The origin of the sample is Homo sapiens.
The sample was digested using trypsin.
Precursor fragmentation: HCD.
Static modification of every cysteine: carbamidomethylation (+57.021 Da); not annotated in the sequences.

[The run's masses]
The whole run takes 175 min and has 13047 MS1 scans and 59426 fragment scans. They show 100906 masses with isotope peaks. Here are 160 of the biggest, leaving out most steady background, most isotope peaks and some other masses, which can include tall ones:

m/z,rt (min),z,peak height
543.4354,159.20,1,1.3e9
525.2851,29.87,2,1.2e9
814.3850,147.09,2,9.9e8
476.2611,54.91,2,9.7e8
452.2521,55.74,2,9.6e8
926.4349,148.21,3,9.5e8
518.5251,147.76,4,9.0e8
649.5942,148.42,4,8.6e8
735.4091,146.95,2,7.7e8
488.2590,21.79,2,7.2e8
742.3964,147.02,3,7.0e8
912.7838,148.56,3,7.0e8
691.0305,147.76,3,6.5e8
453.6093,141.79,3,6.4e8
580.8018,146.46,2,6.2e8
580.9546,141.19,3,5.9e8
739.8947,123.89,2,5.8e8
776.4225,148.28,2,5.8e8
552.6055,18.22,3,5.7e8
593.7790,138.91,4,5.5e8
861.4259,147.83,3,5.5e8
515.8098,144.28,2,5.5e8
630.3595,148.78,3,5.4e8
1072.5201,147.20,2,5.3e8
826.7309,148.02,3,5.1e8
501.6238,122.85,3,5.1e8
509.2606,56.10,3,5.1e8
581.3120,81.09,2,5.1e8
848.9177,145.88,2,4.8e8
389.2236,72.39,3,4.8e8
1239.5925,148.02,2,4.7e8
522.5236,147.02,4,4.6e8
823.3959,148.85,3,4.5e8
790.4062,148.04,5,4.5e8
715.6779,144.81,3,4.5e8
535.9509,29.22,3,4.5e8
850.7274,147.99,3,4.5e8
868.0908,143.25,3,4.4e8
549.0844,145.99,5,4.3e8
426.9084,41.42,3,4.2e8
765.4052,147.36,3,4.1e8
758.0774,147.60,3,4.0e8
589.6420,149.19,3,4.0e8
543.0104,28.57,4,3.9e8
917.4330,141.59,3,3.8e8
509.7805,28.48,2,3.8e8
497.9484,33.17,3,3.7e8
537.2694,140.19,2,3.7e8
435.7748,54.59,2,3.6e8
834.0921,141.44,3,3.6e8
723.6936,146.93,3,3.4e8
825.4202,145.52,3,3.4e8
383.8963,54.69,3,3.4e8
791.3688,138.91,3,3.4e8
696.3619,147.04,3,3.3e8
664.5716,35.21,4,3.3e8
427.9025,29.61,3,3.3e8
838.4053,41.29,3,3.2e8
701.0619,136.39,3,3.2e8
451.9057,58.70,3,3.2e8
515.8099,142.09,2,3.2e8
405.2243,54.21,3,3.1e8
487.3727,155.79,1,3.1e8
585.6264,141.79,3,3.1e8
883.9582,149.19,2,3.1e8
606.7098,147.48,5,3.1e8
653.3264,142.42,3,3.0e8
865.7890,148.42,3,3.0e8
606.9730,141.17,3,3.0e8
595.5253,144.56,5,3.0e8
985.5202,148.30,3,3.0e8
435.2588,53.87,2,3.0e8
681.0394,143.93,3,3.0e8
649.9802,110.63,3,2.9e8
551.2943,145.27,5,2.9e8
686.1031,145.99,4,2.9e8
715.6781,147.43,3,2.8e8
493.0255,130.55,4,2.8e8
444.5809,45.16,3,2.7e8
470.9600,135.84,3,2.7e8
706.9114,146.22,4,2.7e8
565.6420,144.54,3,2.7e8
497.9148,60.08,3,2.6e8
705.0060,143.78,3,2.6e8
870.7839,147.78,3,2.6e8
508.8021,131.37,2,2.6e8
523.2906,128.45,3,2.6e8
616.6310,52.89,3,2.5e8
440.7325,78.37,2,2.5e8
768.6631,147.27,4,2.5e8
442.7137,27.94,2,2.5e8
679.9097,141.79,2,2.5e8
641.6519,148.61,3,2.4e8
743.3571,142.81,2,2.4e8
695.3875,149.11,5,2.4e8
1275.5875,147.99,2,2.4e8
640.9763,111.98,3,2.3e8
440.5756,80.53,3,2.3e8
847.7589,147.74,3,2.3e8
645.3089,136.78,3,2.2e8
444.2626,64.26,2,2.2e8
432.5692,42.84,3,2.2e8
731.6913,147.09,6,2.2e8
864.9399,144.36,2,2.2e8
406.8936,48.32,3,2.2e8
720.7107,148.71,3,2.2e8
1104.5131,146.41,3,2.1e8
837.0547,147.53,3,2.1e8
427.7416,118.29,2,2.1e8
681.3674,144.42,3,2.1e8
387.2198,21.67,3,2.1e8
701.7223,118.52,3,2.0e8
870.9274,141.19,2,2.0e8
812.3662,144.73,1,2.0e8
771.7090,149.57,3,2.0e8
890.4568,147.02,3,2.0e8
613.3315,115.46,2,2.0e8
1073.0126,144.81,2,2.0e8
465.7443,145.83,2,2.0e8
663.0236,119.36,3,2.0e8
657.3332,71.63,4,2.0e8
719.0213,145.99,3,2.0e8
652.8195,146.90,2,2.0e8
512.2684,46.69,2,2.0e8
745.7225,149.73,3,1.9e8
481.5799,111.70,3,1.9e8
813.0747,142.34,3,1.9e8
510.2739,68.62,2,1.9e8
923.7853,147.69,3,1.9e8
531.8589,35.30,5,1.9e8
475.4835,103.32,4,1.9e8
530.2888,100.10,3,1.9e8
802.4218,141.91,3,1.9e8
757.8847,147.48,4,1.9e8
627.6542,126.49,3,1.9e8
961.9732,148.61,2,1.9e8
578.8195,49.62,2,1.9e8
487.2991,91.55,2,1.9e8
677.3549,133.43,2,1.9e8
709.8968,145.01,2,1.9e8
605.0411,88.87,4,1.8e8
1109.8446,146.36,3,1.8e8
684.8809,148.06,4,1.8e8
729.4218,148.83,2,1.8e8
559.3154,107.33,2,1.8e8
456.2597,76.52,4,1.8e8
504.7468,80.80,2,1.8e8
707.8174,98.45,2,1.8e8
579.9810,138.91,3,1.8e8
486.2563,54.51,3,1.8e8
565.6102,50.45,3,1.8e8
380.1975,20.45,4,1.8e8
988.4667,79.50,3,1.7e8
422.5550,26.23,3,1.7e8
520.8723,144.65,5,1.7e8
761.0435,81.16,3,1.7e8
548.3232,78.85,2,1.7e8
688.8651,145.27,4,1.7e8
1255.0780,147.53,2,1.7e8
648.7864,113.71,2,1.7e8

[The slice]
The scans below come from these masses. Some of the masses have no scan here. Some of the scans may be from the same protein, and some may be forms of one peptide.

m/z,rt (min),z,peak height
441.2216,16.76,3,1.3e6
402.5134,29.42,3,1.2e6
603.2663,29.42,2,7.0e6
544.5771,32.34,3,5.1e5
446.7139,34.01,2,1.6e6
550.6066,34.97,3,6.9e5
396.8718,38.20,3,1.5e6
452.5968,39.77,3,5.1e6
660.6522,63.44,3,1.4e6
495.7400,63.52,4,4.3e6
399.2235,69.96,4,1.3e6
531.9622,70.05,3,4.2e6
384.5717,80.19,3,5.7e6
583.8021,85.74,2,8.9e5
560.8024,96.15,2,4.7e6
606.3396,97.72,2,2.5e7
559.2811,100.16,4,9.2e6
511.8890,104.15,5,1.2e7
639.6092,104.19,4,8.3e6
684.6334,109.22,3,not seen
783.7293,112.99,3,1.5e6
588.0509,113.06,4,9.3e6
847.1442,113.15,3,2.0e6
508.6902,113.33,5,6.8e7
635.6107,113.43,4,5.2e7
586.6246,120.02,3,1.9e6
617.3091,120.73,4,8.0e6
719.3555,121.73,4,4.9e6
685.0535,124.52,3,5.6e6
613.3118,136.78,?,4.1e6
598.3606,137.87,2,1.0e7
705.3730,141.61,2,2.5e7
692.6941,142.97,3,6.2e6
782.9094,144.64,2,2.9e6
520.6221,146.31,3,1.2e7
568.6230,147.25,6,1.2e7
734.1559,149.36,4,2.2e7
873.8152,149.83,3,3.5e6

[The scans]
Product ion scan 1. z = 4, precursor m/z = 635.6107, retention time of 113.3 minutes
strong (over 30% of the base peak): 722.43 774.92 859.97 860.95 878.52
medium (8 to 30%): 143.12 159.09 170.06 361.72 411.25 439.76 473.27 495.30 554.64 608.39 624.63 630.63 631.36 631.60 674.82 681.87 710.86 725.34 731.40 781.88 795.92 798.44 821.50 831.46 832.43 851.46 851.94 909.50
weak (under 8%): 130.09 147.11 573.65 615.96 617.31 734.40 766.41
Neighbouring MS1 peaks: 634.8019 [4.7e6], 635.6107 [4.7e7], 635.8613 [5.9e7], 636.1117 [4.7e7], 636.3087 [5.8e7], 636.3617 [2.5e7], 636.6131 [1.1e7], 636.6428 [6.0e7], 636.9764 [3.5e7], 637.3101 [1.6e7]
Top candidate: GIRPAINVGLSVSRVGSAAQTRAMK
Certainty: probable
Close rivals: none
What each peak is: 147.11 [y1] | 734.40 [y6] | 681.87 [y13(2+)] | 731.40 [y14(2+)] | 774.92 [y15(2+)] | 831.46 [y16(2+)] | 554.64 [y16(3+)] | 859.97 [y17(2+)] | 573.65 [y17(3+)] | 909.50 [y18(2+)] | 495.30 [b5] | 608.39 [b6] | 722.43 [b7] | 361.72 [b7(2+)] | 821.50 [b8] | 411.25 [b8(2+)] | 878.52 [b9] | 439.76 [b9(2+)] | 798.44 [b24(3+)] | 130.09 [y1-NH3] | 766.41 [y15-NH3(2+)] | 851.46 [y17-NH3(2+)] | 143.12 [a2] | 631.36 [parent-NH3(4+)] | 631.60 [parent-NH3(4+) iso1]

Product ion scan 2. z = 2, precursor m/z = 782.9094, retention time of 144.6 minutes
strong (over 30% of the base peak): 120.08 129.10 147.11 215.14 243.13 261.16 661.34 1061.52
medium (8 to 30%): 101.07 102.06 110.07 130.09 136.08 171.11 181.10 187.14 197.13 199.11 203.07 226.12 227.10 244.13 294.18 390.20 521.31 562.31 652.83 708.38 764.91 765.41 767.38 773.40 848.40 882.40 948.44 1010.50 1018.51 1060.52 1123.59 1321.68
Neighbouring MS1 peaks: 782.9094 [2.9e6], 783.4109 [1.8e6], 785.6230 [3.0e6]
Top candidate: ELPTLKDMDFLNK at M+1
Certainty: confident
Close rivals: none
What each peak is: 147.11 [y1] | 261.16 [y2] | 521.31 [y4] | 767.38 [y6] | 882.40 [y7] | 1010.50 [y8] | 1123.59 [y9] | 1321.68 [y11] | 661.34 [y11(2+)] | 243.13 [b2] | 129.10 [y1-H2O] | 130.09 [y1-NH3] | 652.83 [y11-NH3(2+)] | 102.06 [a1] | 215.14 [a2] | 773.40 [parent-H2O(2+)] | 171.11 [int PT-CO] | 181.10 [int PT-H2O] | 199.11 [int PT] | 120.08 [F immonium]

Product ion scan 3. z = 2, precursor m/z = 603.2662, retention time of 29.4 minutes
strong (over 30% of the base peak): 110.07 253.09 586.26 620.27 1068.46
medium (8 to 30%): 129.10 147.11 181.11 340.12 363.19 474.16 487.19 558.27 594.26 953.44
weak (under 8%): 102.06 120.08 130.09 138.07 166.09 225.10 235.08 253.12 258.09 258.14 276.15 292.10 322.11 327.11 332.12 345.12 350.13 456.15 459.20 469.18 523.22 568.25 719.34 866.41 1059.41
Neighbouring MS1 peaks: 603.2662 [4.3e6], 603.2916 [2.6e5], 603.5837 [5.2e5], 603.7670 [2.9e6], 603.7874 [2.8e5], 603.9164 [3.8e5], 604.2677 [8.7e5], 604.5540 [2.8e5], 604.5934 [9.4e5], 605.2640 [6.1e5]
Top candidate: HDSFVPCSEK
Certainty: confident
Close rivals: none
What each peak is: 147.11 [y1] | 276.15 [y2] | 363.19 [y3] | 523.22 [y4] | 620.27 [y5] | 719.34 [y6] | 866.41 [y7] | 953.44 [y8] | 1068.46 [y9] | 253.09 [b2] | 340.12 [b3] | 487.19 [b4] | 586.26 [b5] | 1059.41 [b9] | 129.10 [y1-H2O] | 130.09 [y1-NH3] | 258.14 [y2-H2O] | 235.08 [b2-H2O] | 322.11 [b3-H2O] | 469.18 [b4-H2O] | 568.25 [b5-H2O] | 225.10 [a2] | 459.20 [a4] | 558.27 [a5] | 594.26 [parent-H2O(2+)] | 258.09 [int PC] | 327.11 [int PCS-H2O] | 332.12 [int DSF-H2O] | 345.12 [int PCS] | 350.13 [int DSF] | 474.16 [int PCSE] | 102.06 [E immonium] | 110.07 [H immonium] | 120.08 [F immonium]

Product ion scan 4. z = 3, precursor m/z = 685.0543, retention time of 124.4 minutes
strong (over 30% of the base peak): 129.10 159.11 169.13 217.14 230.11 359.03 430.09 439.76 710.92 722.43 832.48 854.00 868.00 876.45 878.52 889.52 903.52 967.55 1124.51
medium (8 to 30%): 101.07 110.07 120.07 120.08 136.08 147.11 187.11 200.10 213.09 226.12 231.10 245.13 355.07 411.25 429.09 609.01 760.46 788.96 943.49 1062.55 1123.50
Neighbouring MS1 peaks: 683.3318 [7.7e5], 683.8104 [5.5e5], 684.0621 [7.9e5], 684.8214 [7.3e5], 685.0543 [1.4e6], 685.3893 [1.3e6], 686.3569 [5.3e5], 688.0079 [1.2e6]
Against scan 1, the neutral mass is about 486.27 Da lighter. Shared peaks include scan 1's b7, b8(2+), b9 and b9(2+).
Top candidate: GIRPAINVGLSVSRVGSAAQT
Certainty: confident
Close rivals: none
What each peak is: 120.07 [y1] | 876.45 [y9] | 1062.55 [y11] | 722.43 [b7] | 411.25 [b8(2+)] | 878.52 [b9] | 439.76 [b9(2+)] | 710.92 [b14(2+)] | 760.46 [b15(2+)] | 788.96 [b16(2+)] | 832.48 [b17(2+)] | 868.00 [b18(2+)] | 903.52 [b19(2+)] | 967.55 [b20(2+)] | 230.11 [y2-H2O] | 231.10 [y2-NH3] | 159.11 [int SV-CO] | 187.11 [int SV] | 200.10 [int AQ] | 101.07 [Q immonium]

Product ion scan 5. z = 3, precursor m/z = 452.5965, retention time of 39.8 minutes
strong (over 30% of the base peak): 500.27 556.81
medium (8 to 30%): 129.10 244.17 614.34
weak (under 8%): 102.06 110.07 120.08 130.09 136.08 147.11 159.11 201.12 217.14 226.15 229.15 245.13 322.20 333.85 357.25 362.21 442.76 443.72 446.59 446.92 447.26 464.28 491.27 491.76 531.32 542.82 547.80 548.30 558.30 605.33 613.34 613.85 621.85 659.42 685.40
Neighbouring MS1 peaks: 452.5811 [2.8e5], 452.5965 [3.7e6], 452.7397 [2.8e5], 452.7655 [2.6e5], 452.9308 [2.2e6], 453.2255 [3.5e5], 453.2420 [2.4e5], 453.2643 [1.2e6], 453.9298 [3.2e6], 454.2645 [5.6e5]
Top candidate: LSRNSIGRDIPK
Certainty: confident
Close rivals: none
What each peak is: 147.11 [y1] | 244.17 [y2] | 357.25 [y3] | 685.40 [y6] | 621.85 [y11(2+)] | 201.12 [b2] | 558.30 [b5] | 442.76 [b8(2+)] | 500.27 [b9(2+)] | 556.81 [b10(2+)] | 605.33 [b11(2+)] | 129.10 [y1-H2O] | 130.09 [y1-NH3] | 226.15 [y2-H2O] | 613.34 [y11-NH3(2+)] | 491.27 [b9-H2O(2+)] | 491.76 [b9-NH3(2+)] | 547.80 [b10-H2O(2+)] | 548.30 [b10-NH3(2+)] | 446.59 [parent-H2O(3+)] | 446.92 [parent-NH3(3+)]

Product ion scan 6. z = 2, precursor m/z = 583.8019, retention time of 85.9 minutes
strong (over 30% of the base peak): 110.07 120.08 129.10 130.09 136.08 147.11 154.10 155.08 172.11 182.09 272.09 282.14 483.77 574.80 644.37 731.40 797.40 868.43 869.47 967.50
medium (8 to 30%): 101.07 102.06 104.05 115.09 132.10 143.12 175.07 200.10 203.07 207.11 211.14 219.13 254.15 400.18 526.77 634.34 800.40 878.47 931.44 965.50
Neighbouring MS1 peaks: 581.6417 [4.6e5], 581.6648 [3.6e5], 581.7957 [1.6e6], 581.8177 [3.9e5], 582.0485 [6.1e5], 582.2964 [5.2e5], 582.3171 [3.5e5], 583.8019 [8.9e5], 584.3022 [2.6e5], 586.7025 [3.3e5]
Top candidate: QAVAYRQMSL
Certainty: confident
Close rivals: none
What each peak is: 132.10 [y1] | 219.13 [y2] | 797.40 [y6] | 868.43 [y7] | 967.50 [y8] | 200.10 [b2] | 182.09 [b2-H2O] | 282.14 [b3-NH3] | 800.40 [b7-NH3] | 931.44 [b8-NH3] | 101.07 [a1] | 172.11 [a2] | 574.80 [parent-H2O(2+)] | 104.05 [M immonium] | 136.08 [Y immonium]

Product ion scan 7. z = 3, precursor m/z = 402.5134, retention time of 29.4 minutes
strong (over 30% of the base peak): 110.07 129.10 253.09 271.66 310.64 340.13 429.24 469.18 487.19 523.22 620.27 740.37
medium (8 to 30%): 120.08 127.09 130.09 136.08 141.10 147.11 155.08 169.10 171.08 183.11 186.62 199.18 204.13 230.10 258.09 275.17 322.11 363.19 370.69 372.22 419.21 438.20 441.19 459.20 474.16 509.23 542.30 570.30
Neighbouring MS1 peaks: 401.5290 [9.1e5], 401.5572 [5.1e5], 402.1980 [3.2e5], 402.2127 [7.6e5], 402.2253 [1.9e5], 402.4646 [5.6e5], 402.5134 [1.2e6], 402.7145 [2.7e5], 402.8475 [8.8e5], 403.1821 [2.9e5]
The same neutral mass as scan 3, in a different charge state and at about the same time. Shared peaks include that scan's b2, b3, b4, y1, y3, y4 and y5.
Top candidate: HDSFVPCSEK
Certainty: confident
Close rivals: none
What each peak is: 147.11 [y1] | 363.19 [y3] | 523.22 [y4] | 620.27 [y5] | 310.64 [y5(2+)] | 253.09 [b2] | 340.13 [b3] | 487.19 [b4] | 129.10 [y1-H2O] | 130.09 [y1-NH3] | 322.11 [b3-H2O] | 469.18 [b4-H2O] | 459.20 [a4] | 230.10 [int PC-CO] | 258.09 [int PC] | 474.16 [int PCSE] | 110.07 [H immonium] | 120.08 [F immonium]

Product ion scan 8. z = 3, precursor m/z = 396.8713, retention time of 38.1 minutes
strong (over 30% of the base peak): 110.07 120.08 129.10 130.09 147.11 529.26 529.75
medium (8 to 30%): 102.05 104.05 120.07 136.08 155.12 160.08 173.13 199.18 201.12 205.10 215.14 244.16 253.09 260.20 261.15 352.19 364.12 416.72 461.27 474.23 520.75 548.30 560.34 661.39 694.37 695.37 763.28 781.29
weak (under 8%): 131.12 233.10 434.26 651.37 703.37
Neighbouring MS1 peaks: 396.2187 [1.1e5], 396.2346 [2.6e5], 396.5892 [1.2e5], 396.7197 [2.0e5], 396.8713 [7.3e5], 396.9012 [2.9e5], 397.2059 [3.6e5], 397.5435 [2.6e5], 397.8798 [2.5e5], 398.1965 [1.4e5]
Top candidate: IQDHFNSSIK
Certainty: confident
Close rivals: none
What each peak is: 147.11 [y1] | 260.20 [y2] | 434.26 [y4] | 548.30 [y5] | 695.37 [y6] | 416.72 [y7(2+)] | 474.23 [y8(2+)] | 129.10 [y1-H2O] | 130.09 [y1-NH3] | 529.26 [y9-H2O(2+)] | 529.75 [y9-NH3(2+)] | 173.13 [int SI-CO] | 201.12 [int SI] | 253.09 [int DH] | 110.07 [H immonium] | 120.08 [F immonium]

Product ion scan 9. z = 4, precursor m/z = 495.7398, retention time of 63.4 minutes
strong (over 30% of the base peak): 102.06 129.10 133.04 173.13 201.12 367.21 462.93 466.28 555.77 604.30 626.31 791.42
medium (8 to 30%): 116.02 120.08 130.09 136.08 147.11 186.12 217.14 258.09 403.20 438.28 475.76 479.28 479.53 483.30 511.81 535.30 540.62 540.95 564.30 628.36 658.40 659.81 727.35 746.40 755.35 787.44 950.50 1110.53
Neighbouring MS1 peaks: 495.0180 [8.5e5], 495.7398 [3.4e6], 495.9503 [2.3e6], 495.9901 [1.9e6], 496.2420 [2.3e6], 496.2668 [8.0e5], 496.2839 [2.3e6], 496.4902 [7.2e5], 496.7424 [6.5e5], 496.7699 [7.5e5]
Top candidate: EVRVCEPCYEQLNRK
Certainty: probable
Close rivals: none
What each peak is: 147.11 [y1] | 658.40 [y5] | 787.44 [y6] | 950.50 [y7] | 475.76 [y7(2+)] | 1110.53 [y8] | 555.77 [y8(2+)] | 604.30 [y9(2+)] | 403.20 [y9(3+)] | 129.10 [y1-H2O] | 130.09 [y1-NH3] | 659.81 [y10-H2O(2+)] | 367.21 [b3-H2O] | 466.28 [b4-H2O] | 626.31 [b5-H2O] | 755.35 [b6-H2O] | 102.06 [a1] | 201.12 [a2] | 258.09 [int PC] | 133.04 [C(cam) immonium] | 136.08 [Y immonium]

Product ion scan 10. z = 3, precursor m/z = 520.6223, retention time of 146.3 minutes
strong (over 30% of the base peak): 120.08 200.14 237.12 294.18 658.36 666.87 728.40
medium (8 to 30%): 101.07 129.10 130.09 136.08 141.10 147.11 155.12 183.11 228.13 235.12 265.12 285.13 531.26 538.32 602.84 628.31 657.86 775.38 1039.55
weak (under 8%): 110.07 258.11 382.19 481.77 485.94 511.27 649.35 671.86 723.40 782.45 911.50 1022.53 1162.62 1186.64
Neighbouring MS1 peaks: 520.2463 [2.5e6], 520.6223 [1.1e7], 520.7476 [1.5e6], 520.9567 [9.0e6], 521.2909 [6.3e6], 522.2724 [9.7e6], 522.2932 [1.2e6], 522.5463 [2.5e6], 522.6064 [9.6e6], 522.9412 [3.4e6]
Top candidate: NIQELLRAAQEFK
Certainty: confident
Close rivals: none
What each peak is: 147.11 [y1] | 294.18 [y2] | 481.77 [y8(2+)] | 538.32 [y9(2+)] | 602.84 [y10(2+)] | 666.87 [y11(2+)] | 723.40 [y12(2+)] | 228.13 [b2] | 129.10 [y1-H2O] | 130.09 [y1-NH3] | 657.86 [y11-H2O(2+)] | 658.36 [y11-NH3(2+)] | 200.14 [a2] | 258.11 [int QE] | 101.07 [Q immonium] | 120.08 [F immonium]

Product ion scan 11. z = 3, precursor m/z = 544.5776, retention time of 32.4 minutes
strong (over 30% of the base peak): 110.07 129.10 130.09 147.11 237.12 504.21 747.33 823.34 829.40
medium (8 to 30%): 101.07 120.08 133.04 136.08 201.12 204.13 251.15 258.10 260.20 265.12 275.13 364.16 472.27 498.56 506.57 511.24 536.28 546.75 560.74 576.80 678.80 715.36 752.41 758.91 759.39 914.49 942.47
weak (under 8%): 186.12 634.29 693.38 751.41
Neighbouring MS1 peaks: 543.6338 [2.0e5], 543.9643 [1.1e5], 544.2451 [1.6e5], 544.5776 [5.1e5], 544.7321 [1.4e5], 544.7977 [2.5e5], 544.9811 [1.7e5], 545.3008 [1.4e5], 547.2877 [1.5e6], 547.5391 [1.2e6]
Top candidate: HHCRACGQIFCGK at M+1
Certainty: confident
Close rivals: none
What each peak is: 147.11 [y1] | 204.13 [y2] | 364.16 [y3] | 511.24 [y4] | 678.80 [y11(2+)] | 747.33 [y12(2+)] | 498.56 [y12(3+)] | 275.13 [b2] | 504.21 [b8(2+)] | 560.74 [b9(2+)] | 634.29 [b10(2+)] | 129.10 [y1-H2O] | 130.09 [y1-NH3] | 186.12 [y2-H2O] | 101.07 [Q immonium] | 110.07 [H immonium] | 120.08 [F immonium] | 133.04 [C(cam) immonium]

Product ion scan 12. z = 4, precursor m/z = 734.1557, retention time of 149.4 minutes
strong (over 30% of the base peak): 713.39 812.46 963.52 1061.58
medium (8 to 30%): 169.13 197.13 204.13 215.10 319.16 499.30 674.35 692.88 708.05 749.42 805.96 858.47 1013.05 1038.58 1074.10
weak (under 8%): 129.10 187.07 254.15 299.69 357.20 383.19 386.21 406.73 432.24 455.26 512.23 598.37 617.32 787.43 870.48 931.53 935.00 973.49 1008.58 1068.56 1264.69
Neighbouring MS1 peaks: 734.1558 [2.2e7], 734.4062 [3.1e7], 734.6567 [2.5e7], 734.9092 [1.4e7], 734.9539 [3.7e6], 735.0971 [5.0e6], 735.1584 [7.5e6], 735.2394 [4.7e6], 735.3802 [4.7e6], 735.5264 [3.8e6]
Top candidate: RTGAIVDVPVGEELLGRVVDALGNAIDGK
Certainty: confident
Close rivals: none
What each peak is: 204.13 [y2] | 319.16 [y3] | 432.24 [y4] | 617.32 [y6] | 674.35 [y7] | 787.43 [y8] | 858.47 [y9] | 973.49 [y10] | 692.88 [y14(2+)] | 749.42 [y15(2+)] | 805.96 [y16(2+)] | 870.48 [y17(2+)] | 935.00 [y18(2+)] | 963.52 [y19(2+)] | 1013.05 [y20(2+)] | 1061.58 [y21(2+)] | 708.05 [y21(3+)] | 386.21 [b4] | 499.30 [b5] | 598.37 [b6] | 299.69 [b6(2+)] | 713.39 [b7] | 357.20 [b7(2+)] | 812.46 [b8] | 406.73 [b8(2+)] | 455.26 [b9(2+)] | 1008.58 [b10] | 931.53 [b18(2+)] | 1038.58 [b20(2+)] | 1074.10 [b21(2+)] | 129.10 [y1-H2O] | 169.13 [int VP-CO] | 187.07 [int GE] | 197.13 [int VP] | 215.10 [int VD] | 254.15 [int PVG] | 383.19 [int PVGE] | 512.23 [int PVGEE]

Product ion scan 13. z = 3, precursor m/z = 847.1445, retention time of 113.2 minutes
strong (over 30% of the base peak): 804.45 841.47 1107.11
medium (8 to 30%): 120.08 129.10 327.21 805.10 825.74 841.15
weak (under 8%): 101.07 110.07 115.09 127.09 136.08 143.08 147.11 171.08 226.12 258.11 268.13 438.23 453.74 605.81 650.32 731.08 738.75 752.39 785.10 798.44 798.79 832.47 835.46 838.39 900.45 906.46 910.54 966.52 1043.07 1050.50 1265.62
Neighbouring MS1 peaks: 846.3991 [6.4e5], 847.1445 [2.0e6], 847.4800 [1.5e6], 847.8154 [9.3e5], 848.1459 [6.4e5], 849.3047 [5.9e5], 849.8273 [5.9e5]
Top candidate: GIRPAINVGLSVSRVGSAAQTRAMK
Certainty: possible
Close rivals: none
What each peak is: 147.11 [y1] | 966.52 [y19(2+)] | 1107.11 [y22(2+)] | 327.21 [b3] | 832.47 [b17(2+)] | 129.10 [y1-H2O] | 841.15 [parent-H2O(3+)] | 841.47 [parent-NH3(3+)] | 101.07 [Q immonium]

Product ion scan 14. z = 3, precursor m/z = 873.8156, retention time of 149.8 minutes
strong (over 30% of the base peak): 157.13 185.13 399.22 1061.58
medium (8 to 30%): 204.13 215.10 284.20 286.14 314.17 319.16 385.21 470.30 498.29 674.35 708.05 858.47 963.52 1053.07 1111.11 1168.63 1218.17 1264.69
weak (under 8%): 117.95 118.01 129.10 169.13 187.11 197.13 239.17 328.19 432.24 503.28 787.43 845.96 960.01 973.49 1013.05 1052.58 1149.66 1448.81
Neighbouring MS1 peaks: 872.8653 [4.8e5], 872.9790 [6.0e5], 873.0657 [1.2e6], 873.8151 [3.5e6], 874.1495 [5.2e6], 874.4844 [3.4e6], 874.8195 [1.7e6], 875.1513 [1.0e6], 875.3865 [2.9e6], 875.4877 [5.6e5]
Relative to scan 12, this peptide measures about 314.17 Da lighter. Shared peaks include that scan's y4, y7, y8, y9, y10, y19(2+), y20(2+) and y21(2+). Shifted by that mass: scan 12's b5 to 185.13 (b2 here), b6 to 284.20 (b3 here), b7 to 399.22 (b4 here), b8 to 498.29 (b5 here).
Top candidate: AIVDVPVGEELLGRVVDALGNAIDGK
Certainty: confident
Close rivals: none
What each peak is: 204.13 [y2] | 319.16 [y3] | 432.24 [y4] | 503.28 [y5] | 674.35 [y7] | 787.43 [y8] | 858.47 [y9] | 973.49 [y10] | 963.52 [y19(2+)] | 1013.05 [y20(2+)] | 1061.58 [y21(2+)] | 1111.11 [y22(2+)] | 1168.63 [y23(2+)] | 1218.17 [y24(2+)] | 185.13 [b2] | 284.20 [b3] | 399.22 [b4] | 498.29 [b5] | 1448.81 [b14] | 129.10 [y1-H2O] | 187.11 [y2-NH3] | 1052.58 [y21-H2O(2+)] | 1053.07 [y21-NH3(2+)] | 157.13 [a2] | 470.30 [a5] | 169.13 [int VP-CO] | 197.13 [int VP] | 215.10 [int VD] | 286.14 [int VGE] | 314.17 [int VDV] | 328.19 [int IVD] | 385.21 [int VVDA]

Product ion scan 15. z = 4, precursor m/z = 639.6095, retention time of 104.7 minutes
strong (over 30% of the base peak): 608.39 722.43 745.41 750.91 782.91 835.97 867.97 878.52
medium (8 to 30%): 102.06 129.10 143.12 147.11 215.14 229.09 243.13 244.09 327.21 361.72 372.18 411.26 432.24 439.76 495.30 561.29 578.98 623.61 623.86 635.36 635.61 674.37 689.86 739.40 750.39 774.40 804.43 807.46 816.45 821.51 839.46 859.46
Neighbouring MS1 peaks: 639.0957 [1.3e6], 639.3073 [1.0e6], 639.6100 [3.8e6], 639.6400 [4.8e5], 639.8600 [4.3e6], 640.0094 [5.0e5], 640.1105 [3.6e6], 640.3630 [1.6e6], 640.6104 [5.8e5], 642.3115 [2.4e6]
Relative to scan 1, this peptide measures about 16.00 Da heavier. The peaks in common include scan 1's b6, b7, b7(2+), b8, b8(2+), b9, b9(2+) and y1. Moved by the same mass, divided by the ion's charge: that scan's y6 to 750.39, y13(2+) to 689.86, y14(2+) to 739.40, y15(2+) to 782.91, y16(2+) to 839.46.
Top candidate: GIRPAINVGLSVSRVGSAAQTRAM[Oxidation]K
Certainty: probable
Close rivals: none
What each peak is: 147.11 [y1] | 750.39 [y6] | 689.86 [y13(2+)] | 739.40 [y14(2+)] | 782.91 [y15(2+)] | 839.46 [y16(2+)] | 867.97 [y17(2+)] | 578.98 [y17(3+)] | 327.21 [b3] | 495.30 [b5] | 608.39 [b6] | 722.43 [b7] | 361.72 [b7(2+)] | 821.51 [b8] | 411.26 [b8(2+)] | 878.52 [b9] | 439.76 [b9(2+)] | 750.91 [y15-CH4SO(2+)] | 774.40 [y15-NH3(2+)] | 807.46 [y16-CH4SO(2+)] | 835.97 [y17-CH4SO(2+)] | 623.86 [b13-H2O(2+)] | 143.12 [a2] | 623.61 [parent-CH4SO(4+)] | 635.36 [parent-NH3(4+)] | 635.61 [parent-NH3(4+) iso1]

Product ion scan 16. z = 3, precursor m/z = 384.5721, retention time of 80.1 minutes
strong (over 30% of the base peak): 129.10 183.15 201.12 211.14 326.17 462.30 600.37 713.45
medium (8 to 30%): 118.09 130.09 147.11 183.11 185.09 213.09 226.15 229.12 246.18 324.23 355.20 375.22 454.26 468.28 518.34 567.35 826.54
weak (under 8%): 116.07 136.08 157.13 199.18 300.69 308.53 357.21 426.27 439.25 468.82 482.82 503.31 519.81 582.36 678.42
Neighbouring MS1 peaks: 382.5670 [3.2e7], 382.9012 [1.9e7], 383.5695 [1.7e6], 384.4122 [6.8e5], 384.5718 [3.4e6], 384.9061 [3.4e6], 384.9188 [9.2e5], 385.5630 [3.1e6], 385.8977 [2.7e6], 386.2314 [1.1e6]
Top candidate: IDPLLPKEVK
Certainty: confident
Close rivals: none
What each peak is: 147.11 [y1] | 246.18 [y2] | 375.22 [y3] | 503.31 [y4] | 600.37 [y5] | 300.69 [y5(2+)] | 713.45 [y6] | 826.54 [y7] | 462.30 [y8(2+)] | 308.53 [y8(3+)] | 519.81 [y9(2+)] | 229.12 [b2] | 326.17 [b3] | 439.25 [b4] | 129.10 [y1-H2O] | 130.09 [y1-NH3] | 357.21 [y3-H2O] | 582.36 [y5-H2O] | 201.12 [a2] | 183.15 [int PL-CO] | 185.09 [int DP-CO] | 211.14 [int PL] | 213.09 [int DP] | 226.15 [int PK] | 324.23 [int PLL] | 355.20 [int PKE] | 454.26 [int PKEV] | 468.28 [int LPKE] | 678.42 [int PLLPKE]

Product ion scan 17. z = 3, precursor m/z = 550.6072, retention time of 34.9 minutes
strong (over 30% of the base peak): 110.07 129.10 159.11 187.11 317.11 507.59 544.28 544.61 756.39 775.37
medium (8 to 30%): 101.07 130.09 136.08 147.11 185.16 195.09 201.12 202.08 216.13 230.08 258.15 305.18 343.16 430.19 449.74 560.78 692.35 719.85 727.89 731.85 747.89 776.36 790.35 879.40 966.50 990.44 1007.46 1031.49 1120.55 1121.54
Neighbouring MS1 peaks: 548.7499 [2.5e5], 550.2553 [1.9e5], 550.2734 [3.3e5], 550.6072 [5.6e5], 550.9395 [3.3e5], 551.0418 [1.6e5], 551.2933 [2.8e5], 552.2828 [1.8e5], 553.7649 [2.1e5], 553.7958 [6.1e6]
Top candidate: VSNDIIQSKEDDSKA at M+1
Certainty: probable
Close rivals: none
What each peak is: 305.18 [y3] | 879.40 [y8] | 1007.46 [y9] | 1120.55 [y10] | 560.78 [y10(2+)] | 731.85 [y13(2+)] | 775.37 [y14(2+)] | 187.11 [b2] | 201.12 [y2-NH3] | 990.44 [y9-NH3] | 159.11 [a2] | 317.11 [int SND] | 343.16 [int NDI] | 430.19 [int SNDI] | 101.07 [Q immonium]

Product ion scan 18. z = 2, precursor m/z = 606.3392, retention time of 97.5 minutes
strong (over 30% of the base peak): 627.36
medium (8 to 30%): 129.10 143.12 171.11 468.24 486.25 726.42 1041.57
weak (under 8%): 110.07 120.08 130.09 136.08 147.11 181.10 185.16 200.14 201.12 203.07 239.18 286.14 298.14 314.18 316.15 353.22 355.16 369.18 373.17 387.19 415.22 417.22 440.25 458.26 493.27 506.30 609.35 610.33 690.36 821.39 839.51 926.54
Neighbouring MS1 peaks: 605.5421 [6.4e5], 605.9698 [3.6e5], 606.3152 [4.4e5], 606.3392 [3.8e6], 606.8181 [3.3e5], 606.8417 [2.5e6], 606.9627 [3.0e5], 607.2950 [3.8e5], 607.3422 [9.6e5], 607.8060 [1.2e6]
Top candidate: AVDSLVPIGRGQ
Certainty: confident
Close rivals: none
What each peak is: 417.22 [y4] | 627.36 [y6] | 314.18 [y6(2+)] | 726.42 [y7] | 839.51 [y8] | 926.54 [y9] | 1041.57 [y10] | 171.11 [b2] | 286.14 [b3] | 373.17 [b4] | 486.25 [b5] | 610.33 [y6-NH3] | 355.16 [b4-H2O] | 468.24 [b5-H2O] | 143.12 [a2] | 458.26 [a5] | 201.12 [int SL] | 203.07 [int DS] | 298.14 [int DSL-H2O] | 316.15 [int DSL] | 415.22 [int VDSL]

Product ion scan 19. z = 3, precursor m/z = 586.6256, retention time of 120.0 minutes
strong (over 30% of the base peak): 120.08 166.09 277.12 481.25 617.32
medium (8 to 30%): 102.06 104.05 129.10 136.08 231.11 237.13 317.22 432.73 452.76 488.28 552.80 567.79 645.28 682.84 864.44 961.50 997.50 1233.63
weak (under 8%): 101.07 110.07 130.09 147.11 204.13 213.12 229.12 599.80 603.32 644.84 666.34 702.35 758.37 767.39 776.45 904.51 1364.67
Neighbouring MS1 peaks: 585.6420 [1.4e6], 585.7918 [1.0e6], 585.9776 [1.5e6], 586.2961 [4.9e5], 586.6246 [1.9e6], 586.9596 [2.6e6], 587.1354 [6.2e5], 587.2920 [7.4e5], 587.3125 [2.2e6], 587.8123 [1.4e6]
Top candidate: VHGLRNVQAEEMVEF
Certainty: confident
Close rivals: none
What each peak is: 166.09 [y1] | 237.13 [b2] | 776.45 [b7] | 904.51 [b8] | 452.76 [b8(2+)] | 488.28 [b9(2+)] | 552.80 [b10(2+)] | 1233.63 [b11] | 617.32 [b11(2+)] | 1364.67 [b12] | 682.84 [b12(2+)] | 277.12 [y2-H2O] | 229.12 [int VE] | 101.07 [Q immonium] | 102.06 [E immonium] | 104.05 [M immonium] | 110.07 [H immonium] | 120.08 [F immonium]

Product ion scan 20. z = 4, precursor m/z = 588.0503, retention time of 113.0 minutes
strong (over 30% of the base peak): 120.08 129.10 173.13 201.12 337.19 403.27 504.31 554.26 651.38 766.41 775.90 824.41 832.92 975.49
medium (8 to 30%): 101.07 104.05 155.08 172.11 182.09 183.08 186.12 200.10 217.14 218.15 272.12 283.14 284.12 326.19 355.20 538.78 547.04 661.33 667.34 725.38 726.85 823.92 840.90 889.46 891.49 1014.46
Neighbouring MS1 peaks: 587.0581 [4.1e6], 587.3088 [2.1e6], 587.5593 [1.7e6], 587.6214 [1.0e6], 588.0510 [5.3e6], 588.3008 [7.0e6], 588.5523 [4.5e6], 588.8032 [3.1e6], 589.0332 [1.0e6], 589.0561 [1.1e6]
Top candidate: QATVGDINTERPGMLDFTGKAK
Certainty: confident
Close rivals: none
What each peak is: 218.15 [y2] | 403.27 [y4] | 504.31 [y5] | 651.38 [y6] | 326.19 [y6(2+)] | 766.41 [y7] | 725.38 [y13(2+)] | 775.90 [y14(2+)] | 832.92 [y15(2+)] | 889.46 [y16(2+)] | 975.49 [y18(2+)] | 200.10 [b2] | 129.10 [y1-H2O] | 201.12 [y2-NH3] | 823.92 [y15-H2O(2+)] | 824.41 [y15-NH3(2+)] | 182.09 [b2-H2O] | 183.08 [b2-NH3] | 283.14 [b3-H2O] | 284.12 [b3-NH3] | 554.26 [b6-H2O] | 667.34 [b7-H2O] | 726.85 [b14-H2O(2+)] | 840.90 [b16-H2O(2+)] | 101.07 [a1] | 172.11 [a2] | 155.08 [int PG] | 186.12 [int GK] | 272.12 [int VGD] | 104.05 [M immonium] | 120.08 [F immonium]

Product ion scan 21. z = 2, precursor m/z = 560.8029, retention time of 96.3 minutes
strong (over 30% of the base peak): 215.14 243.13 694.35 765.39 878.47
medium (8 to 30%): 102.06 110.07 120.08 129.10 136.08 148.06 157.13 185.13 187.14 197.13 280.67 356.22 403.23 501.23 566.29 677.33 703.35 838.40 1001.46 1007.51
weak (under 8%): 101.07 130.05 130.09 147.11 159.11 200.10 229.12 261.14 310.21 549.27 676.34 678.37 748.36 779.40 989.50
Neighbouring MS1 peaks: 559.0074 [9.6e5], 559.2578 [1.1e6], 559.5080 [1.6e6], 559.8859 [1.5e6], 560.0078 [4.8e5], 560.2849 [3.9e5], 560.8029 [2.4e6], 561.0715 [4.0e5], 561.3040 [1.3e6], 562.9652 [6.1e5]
Top candidate: LELAQYREV
Certainty: confident
Close rivals: none
What each peak is: 403.23 [y3] | 566.29 [y4] | 694.35 [y5] | 765.39 [y6] | 878.47 [y7] | 1007.51 [y8] | 243.13 [b2] | 356.22 [b3] | 229.12 [y2-H2O] | 676.34 [y5-H2O] | 677.33 [y5-NH3] | 748.36 [y6-NH3] | 989.50 [y8-H2O] | 215.14 [a2] | 157.13 [int LA-CO] | 185.13 [int LA] | 200.10 [int AQ] | 101.07 [Q immonium] | 102.06 [E immonium] | 136.08 [Y immonium]

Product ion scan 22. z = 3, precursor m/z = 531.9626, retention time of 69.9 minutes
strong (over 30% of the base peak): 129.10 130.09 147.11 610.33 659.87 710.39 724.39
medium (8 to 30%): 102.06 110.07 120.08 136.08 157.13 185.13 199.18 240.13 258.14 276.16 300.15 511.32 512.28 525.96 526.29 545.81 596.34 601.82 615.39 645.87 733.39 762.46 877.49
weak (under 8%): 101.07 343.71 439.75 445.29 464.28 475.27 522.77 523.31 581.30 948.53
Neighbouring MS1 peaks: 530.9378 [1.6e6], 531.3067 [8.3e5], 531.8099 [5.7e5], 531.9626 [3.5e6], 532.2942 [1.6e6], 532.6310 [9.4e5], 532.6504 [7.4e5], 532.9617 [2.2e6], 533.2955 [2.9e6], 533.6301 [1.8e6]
Top candidate: RLYPRQIYEVEK
Certainty: confident
Close rivals: none
What each peak is: 147.11 [y1] | 276.16 [y2] | 343.71 [b5(2+)] | 464.28 [b7(2+)] | 545.81 [b8(2+)] | 610.33 [b9(2+)] | 659.87 [b10(2+)] | 724.39 [b11(2+)] | 129.10 [y1-H2O] | 130.09 [y1-NH3] | 258.14 [y2-H2O] | 710.39 [y11-H2O(2+)] | 601.82 [b9-NH3(2+)] | 525.96 [parent-H2O(3+)] | 526.29 [parent-NH3(3+)] | 101.07 [Q immonium] | 102.06 [E immonium] | 136.08 [Y immonium]

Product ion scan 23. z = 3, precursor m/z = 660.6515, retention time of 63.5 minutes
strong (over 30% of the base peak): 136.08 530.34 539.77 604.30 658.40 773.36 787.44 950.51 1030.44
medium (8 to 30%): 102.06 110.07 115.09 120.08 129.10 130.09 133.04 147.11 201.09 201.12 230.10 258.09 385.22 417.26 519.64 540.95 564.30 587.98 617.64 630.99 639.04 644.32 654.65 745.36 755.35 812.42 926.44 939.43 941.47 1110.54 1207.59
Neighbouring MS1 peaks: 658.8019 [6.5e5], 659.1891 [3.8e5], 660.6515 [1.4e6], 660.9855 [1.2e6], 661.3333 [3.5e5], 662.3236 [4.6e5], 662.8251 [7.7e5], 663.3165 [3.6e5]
The same neutral mass as scan 9, at another charge and at about the same time. Recurring here: that scan's y1, y5, y6, y7, y8 and y9(2+).
Top candidate: EVRVCEPCYEQLNRK
Certainty: confident
Close rivals: none
What each peak is: 147.11 [y1] | 417.26 [y3] | 530.34 [y4] | 658.40 [y5] | 787.44 [y6] | 950.51 [y7] | 1110.54 [y8] | 1207.59 [y9] | 604.30 [y9(2+)] | 617.64 [y14(3+)] | 385.22 [b3] | 644.32 [b5] | 773.36 [b6] | 1030.44 [b8] | 129.10 [y1-H2O] | 130.09 [y1-NH3] | 755.35 [b6-H2O] | 102.06 [a1] | 201.12 [a2] | 745.36 [a6] | 654.65 [parent-H2O(3+)] | 230.10 [int PC-CO] | 258.09 [int PC] | 133.04 [C(cam) immonium] | 136.08 [Y immonium]

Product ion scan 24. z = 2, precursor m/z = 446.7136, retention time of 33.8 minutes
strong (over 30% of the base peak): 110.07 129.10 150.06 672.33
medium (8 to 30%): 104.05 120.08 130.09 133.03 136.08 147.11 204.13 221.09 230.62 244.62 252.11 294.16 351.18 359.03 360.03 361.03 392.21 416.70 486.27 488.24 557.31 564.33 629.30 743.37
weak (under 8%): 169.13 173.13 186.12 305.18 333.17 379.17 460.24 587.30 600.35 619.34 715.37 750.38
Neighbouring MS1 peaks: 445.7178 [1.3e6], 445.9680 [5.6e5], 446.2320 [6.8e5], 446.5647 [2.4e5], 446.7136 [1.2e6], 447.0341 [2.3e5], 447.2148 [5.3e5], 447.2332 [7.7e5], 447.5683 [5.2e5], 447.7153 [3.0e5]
Top candidate: RLTDADAM
Certainty: probable
Close rivals: none
What each peak is: 150.06 [y1] | 221.09 [y2] | 486.27 [b4] | 557.31 [b5] | 672.33 [b6] | 743.37 [b7] | 715.37 [a7] | 104.05 [M immonium]

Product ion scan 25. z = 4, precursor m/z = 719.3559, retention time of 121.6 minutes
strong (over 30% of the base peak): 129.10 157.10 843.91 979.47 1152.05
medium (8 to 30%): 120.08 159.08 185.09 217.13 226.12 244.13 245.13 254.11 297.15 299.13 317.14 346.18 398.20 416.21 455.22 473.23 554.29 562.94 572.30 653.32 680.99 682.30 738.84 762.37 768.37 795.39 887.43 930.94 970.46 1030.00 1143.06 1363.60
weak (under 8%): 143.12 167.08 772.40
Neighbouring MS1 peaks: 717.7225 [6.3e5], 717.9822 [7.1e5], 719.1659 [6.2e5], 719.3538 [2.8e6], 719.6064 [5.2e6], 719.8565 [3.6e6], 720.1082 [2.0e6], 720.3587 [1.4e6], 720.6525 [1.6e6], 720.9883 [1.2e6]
Top candidate: GVSASAVPFTPSSPLLSCSQEGSRHTSK
Certainty: probable
Close rivals: none
What each peak is: 772.40 [y7] | 1363.60 [y12] | 682.30 [y12(2+)] | 738.84 [y13(2+)] | 795.39 [y14(2+)] | 843.91 [y15(2+)] | 562.94 [y15(3+)] | 887.43 [y16(2+)] | 930.94 [y17(2+)] | 979.47 [y18(2+)] | 653.32 [y18(3+)] | 1030.00 [y19(2+)] | 1152.05 [y21(2+)] | 768.37 [y21(3+)] | 157.10 [b2] | 244.13 [b3] | 473.23 [b6] | 572.30 [b7] | 970.46 [y18-H2O(2+)] | 1143.06 [y21-H2O(2+)] | 226.12 [b3-H2O] | 297.15 [b4-H2O] | 455.22 [b6-H2O] | 554.29 [b7-H2O] | 129.10 [a2] | 159.08 [int SA] | 167.08 [int PS-H2O] | 185.09 [int PS] | 217.13 [int PF-CO] | 245.13 [int PF] | 317.14 [int SASA] | 346.18 [int PFT] | 120.08 [F immonium]

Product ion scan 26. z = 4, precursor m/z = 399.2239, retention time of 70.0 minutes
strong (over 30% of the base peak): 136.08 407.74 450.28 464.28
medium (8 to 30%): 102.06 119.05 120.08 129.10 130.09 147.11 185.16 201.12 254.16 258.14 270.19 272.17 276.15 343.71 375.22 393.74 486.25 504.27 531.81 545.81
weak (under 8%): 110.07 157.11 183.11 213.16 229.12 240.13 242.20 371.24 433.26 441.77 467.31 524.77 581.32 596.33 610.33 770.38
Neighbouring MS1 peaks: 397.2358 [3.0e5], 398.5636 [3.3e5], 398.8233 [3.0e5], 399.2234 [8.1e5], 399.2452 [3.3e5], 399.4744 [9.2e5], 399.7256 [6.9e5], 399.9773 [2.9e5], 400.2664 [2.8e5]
The same neutral mass as scan 22, in a different charge state and at about the same time. The peaks in common include scan 22's b5(2+), b7(2+), b8(2+), b9(2+), y1 and y2.
Top candidate: RLYPRQIYEVEK
Certainty: confident
Close rivals: none
What each peak is: 147.11 [y1] | 276.15 [y2] | 375.22 [y3] | 504.27 [y4] | 581.32 [y9(2+)] | 270.19 [b2] | 433.26 [b3] | 343.71 [b5(2+)] | 407.74 [b6(2+)] | 464.28 [b7(2+)] | 545.81 [b8(2+)] | 610.33 [b9(2+)] | 129.10 [y1-H2O] | 130.09 [y1-NH3] | 258.14 [y2-H2O] | 486.25 [y4-H2O] | 242.20 [a2] | 201.12 [int EV-CO] | 229.12 [int EV] | 254.16 [int PR] | 102.06 [E immonium] | 136.08 [Y immonium]

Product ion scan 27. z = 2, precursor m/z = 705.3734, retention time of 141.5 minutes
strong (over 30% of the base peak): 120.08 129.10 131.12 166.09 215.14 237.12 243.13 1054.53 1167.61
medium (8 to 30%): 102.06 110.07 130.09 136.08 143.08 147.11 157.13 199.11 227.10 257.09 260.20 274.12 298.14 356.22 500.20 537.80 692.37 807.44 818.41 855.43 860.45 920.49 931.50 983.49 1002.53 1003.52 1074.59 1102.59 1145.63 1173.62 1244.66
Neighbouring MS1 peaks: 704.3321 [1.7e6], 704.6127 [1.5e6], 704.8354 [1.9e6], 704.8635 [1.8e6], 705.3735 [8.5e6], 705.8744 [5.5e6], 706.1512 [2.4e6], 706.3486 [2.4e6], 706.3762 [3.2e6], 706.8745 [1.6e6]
Relative to scan 21, this peptide measures about 289.14 Da heavier. The peaks in common include that scan's b2 and b3. Moved by the same mass: scan 21's y3 to 692.37 (y6 here), y4 to 855.43 (y7 here), y5 to 983.49 (y8 here), y6 to 1054.53 (y9 here), y7 to 1167.61 (y10 here).
Top candidate: LELAQYREVAAF
Certainty: confident
Close rivals: none
What each peak is: 166.09 [y1] | 237.12 [y2] | 692.37 [y6] | 855.43 [y7] | 983.49 [y8] | 1054.53 [y9] | 1167.61 [y10] | 243.13 [b2] | 356.22 [b3] | 1003.52 [b8] | 1102.59 [b9] | 1173.62 [b10] | 1244.66 [b11] | 215.14 [a2] | 1074.59 [a9] | 1145.63 [a10] | 143.08 [int AA] | 102.06 [E immonium] | 120.08 [F immonium] | 136.08 [Y immonium]

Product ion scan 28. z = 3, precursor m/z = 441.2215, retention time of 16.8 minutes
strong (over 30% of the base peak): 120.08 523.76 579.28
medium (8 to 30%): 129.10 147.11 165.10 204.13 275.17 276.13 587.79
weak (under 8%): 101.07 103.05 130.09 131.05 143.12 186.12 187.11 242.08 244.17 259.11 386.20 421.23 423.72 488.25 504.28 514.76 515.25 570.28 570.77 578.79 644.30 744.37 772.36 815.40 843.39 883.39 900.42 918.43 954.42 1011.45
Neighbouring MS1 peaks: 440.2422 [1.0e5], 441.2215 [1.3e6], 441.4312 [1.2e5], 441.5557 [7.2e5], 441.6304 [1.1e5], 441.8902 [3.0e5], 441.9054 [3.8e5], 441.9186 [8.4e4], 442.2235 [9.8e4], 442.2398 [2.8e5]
Top candidate: FQAERDATQAGK
Certainty: confident
Close rivals: none
What each peak is: 147.11 [y1] | 204.13 [y2] | 275.17 [y3] | 504.28 [y5] | 423.72 [y8(2+)] | 488.25 [y9(2+)] | 523.76 [y10(2+)] | 587.79 [y11(2+)] | 276.13 [b2] | 129.10 [y1-H2O] | 130.09 [y1-NH3] | 186.12 [y2-H2O] | 187.11 [y2-NH3] | 514.76 [y10-H2O(2+)] | 515.25 [y10-NH3(2+)] | 578.79 [y11-H2O(2+)] | 259.11 [b2-NH3] | 101.07 [Q immonium] | 120.08 [F immonium]

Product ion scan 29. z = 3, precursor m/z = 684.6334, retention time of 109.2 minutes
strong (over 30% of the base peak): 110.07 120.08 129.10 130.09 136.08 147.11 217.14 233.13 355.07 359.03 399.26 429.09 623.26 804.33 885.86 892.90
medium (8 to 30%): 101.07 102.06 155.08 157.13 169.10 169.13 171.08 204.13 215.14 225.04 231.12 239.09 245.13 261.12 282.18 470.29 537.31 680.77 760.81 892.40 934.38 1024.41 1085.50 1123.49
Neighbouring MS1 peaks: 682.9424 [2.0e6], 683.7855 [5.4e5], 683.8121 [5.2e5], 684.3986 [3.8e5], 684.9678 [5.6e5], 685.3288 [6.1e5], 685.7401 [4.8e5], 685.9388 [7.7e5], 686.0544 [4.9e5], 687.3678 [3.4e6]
Top candidate: LAPYSGCSMGEYFRDNGK
Certainty: probable
Close rivals: none
What each peak is: 147.11 [y1] | 204.13 [y2] | 1085.50 [y9] | 760.81 [y13(2+)] | 804.33 [y14(2+)] | 885.86 [y15(2+)] | 934.38 [y16(2+)] | 623.26 [y16(3+)] | 282.18 [b3] | 129.10 [y1-H2O] | 130.09 [y1-NH3] | 157.13 [a2] | 102.06 [E immonium] | 120.08 [F immonium] | 136.08 [Y immonium]

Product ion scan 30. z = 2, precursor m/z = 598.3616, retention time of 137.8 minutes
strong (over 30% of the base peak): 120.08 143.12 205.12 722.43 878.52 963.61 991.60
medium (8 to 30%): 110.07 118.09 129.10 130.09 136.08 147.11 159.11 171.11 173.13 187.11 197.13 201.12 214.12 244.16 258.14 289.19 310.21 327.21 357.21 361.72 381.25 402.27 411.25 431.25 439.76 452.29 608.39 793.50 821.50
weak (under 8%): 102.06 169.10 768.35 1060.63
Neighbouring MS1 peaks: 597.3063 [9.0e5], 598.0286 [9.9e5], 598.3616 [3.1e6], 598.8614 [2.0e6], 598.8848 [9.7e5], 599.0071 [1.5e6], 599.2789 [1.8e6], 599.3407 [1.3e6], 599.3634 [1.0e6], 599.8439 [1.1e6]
Against scan 4, the neutral mass is about 857.43 Da lighter. Shared peaks include that scan's b7, b8(2+), b9 and b9(2+). Shifted by that mass: that scan's y11 to 205.12 (y2 here).
Top candidate: GIRPAINVGLSV
Certainty: confident
Close rivals: none
What each peak is: 118.09 [y1] | 205.12 [y2] | 171.11 [b2] | 327.21 [b3] | 608.39 [b6] | 722.43 [b7] | 361.72 [b7(2+)] | 821.50 [b8] | 411.25 [b8(2+)] | 878.52 [b9] | 439.76 [b9(2+)] | 991.60 [b10] | 187.11 [y2-H2O] | 357.21 [y4-H2O] | 431.25 [b9-NH3(2+)] | 1060.63 [b11-H2O] | 143.12 [a2] | 793.50 [a8] | 963.61 [a10] | 169.10 [int PA] | 173.13 [int LS-CO] | 201.12 [int LS] | 214.12 [int NV] | 258.14 [int GLS]

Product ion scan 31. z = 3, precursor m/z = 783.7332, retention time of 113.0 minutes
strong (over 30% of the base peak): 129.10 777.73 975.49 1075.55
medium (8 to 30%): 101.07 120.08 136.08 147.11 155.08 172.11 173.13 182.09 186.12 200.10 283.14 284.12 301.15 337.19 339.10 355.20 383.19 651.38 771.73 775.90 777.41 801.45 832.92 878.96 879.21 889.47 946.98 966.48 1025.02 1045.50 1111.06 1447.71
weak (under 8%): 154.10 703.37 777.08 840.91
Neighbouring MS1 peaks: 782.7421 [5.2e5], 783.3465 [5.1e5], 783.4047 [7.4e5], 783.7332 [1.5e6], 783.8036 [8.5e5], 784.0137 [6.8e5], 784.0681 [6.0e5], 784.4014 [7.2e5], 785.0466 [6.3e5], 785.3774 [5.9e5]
Same neutral mass as scan 20, in a different charge state and at about the same time. Recurring here: scan 20's b2, y6, y14(2+), y15(2+), y16(2+) and y18(2+).
Top candidate: QATVGDINTERPGMLDFTGKAK
Certainty: probable
Close rivals: none
What each peak is: 147.11 [y1] | 651.38 [y6] | 775.90 [y14(2+)] | 832.92 [y15(2+)] | 889.47 [y16(2+)] | 946.98 [y17(2+)] | 975.49 [y18(2+)] | 1025.02 [y19(2+)] | 1075.55 [y20(2+)] | 1111.06 [y21(2+)] | 200.10 [b2] | 301.15 [b3] | 129.10 [y1-H2O] | 966.48 [y18-H2O(2+)] | 182.09 [b2-H2O] | 283.14 [b3-H2O] | 284.12 [b3-NH3] | 383.19 [b4-NH3] | 101.07 [a1] | 172.11 [a2] | 777.73 [parent-H2O(3+)] | 155.08 [int PG] | 186.12 [int GK] | 120.08 [F immonium]

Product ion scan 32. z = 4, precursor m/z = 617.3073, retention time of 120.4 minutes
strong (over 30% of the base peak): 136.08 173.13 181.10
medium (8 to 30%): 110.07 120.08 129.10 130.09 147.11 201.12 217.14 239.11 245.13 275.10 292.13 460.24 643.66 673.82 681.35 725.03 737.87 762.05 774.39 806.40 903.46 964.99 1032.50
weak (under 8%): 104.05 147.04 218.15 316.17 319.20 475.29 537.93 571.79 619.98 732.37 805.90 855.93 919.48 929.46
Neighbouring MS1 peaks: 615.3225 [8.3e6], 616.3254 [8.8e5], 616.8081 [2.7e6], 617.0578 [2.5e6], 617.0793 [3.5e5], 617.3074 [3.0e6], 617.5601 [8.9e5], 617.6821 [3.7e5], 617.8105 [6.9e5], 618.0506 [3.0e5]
Top candidate: YQMLAFVHKLPCRDDDGVTAK at M+2
Certainty: confident
Close rivals: none
What each peak is: 147.11 [y1] | 218.15 [y2] | 319.20 [y3] | 475.29 [y5] | 673.82 [y12(2+)] | 737.87 [y13(2+)] | 806.40 [y14(2+)] | 537.93 [y14(3+)] | 855.93 [y15(2+)] | 929.46 [y16(2+)] | 619.98 [y16(3+)] | 964.99 [y17(2+)] | 643.66 [y17(3+)] | 681.35 [y18(3+)] | 725.03 [y19(3+)] | 292.13 [b2] | 129.10 [y1-H2O] | 130.09 [y1-NH3] | 201.12 [y2-NH3] | 275.10 [b2-NH3] | 217.14 [int ML-CO] | 245.13 [int ML] | 316.17 [int MLA] | 104.05 [M immonium] | 110.07 [H immonium] | 120.08 [F immonium] | 136.08 [Y immonium]

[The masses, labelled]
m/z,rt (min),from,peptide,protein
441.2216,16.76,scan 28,FQAERDATQAGK,ICA1L
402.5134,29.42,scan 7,HDSFVPCSEK,GIT1
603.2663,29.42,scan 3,HDSFVPCSEK,GIT1
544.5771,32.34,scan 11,HHCRACGQIFCGK at M+1,HGS
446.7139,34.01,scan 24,RLTDADAM,ATP5F1A
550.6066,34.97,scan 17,VSNDIIQSKEDDSKA at M+1,NCAM2
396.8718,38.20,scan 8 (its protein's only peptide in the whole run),IQDHFNSSIK,DDX25 (rests on one peptide)
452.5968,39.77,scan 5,LSRNSIGRDIPK,MRPL1
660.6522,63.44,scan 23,EVRVCEPCYEQLNRK,HGS
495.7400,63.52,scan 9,EVRVCEPCYEQLNRK,HGS
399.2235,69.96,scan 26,RLYPRQIYEVEK,MRPL1
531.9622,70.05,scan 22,RLYPRQIYEVEK,MRPL1
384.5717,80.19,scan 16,IDPLLPKEVK,MRPL1
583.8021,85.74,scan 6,QAVAYRQMSL,ATP5F1A
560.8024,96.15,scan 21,LELAQYREV,ATP5F1A
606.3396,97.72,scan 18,AVDSLVPIGRGQ,ATP5F1A
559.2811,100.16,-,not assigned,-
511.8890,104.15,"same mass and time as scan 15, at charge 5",GIRPAINVGLSVSRVGSAAQTRAM[Oxidation]K,ATP5F1A
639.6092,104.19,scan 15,GIRPAINVGLSVSRVGSAAQTRAM[Oxidation]K,ATP5F1A
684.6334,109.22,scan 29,LAPYSGCSMGEYFRDNGK,ATP5F1A
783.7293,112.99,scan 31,QATVGDINTERPGMLDFTGKAK,DBI
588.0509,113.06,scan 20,QATVGDINTERPGMLDFTGKAK,DBI
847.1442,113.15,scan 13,GIRPAINVGLSVSRVGSAAQTRAMK (uncertain),"ATP5F1A, if the peptide is right"
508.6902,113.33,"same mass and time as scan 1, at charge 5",GIRPAINVGLSVSRVGSAAQTRAMK,ATP5F1A
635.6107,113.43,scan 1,GIRPAINVGLSVSRVGSAAQTRAMK,ATP5F1A
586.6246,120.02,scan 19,VHGLRNVQAEEMVEF,ATP5F1A
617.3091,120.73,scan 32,YQMLAFVHKLPCRDDDGVTAK at M+2,GIT1
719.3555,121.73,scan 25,GVSASAVPFTPSSPLLSCSQEGSRHTSK,GIT1
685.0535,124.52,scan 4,GIRPAINVGLSVSRVGSAAQT,ATP5F1A
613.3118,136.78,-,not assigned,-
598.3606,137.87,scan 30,GIRPAINVGLSV,ATP5F1A
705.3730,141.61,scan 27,LELAQYREVAAF,ATP5F1A
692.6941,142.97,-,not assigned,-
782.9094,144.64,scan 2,ELPTLKDMDFLNK at M+1,PIP4K2C
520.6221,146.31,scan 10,NIQELLRAAQEFK,GIT1
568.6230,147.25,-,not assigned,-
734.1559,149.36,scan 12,RTGAIVDVPVGEELLGRVVDALGNAIDGK,ATP5F1A
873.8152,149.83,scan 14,AIVDVPVGEELLGRVVDALGNAIDGK,ATP5F1A

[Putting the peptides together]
- Scans 1, 4, 6, 12, 14, 15, 18, 19, 21, 24, 27, 29 and 30: 12 peptides of ATP synthase F(1) complex subunit alpha, mitochondrial (ATP5F1A, P25705). These scans cover residues 84-98, 133-161, 195-206, 262-269, 288-305, 317-326, 403-427 and 435-446 of its 553 residues. Scan 13 may belong here too.
- Scans 3, 7, 10, 25 and 32: 4 peptides of ARF GTPase-activating protein GIT1 (GIT1, Q9Y2X7). These scans cover residues 111-131, 559-586 and 655-677 of its 761 residues.
- Scans 5, 16, 22 and 26: 3 peptides of Large ribosomal subunit protein uL1m (MRPL1, Q9BYD6). These scans cover residues 90-101, 221-232 and 307-316 of its 325 residues.
- Scans 9, 11 and 23: 2 peptides of Hepatocyte growth factor-regulated tyrosine kinase substrate (HGS, O14964). These scans cover residues 180-192 and 208-222 of its 777 residues.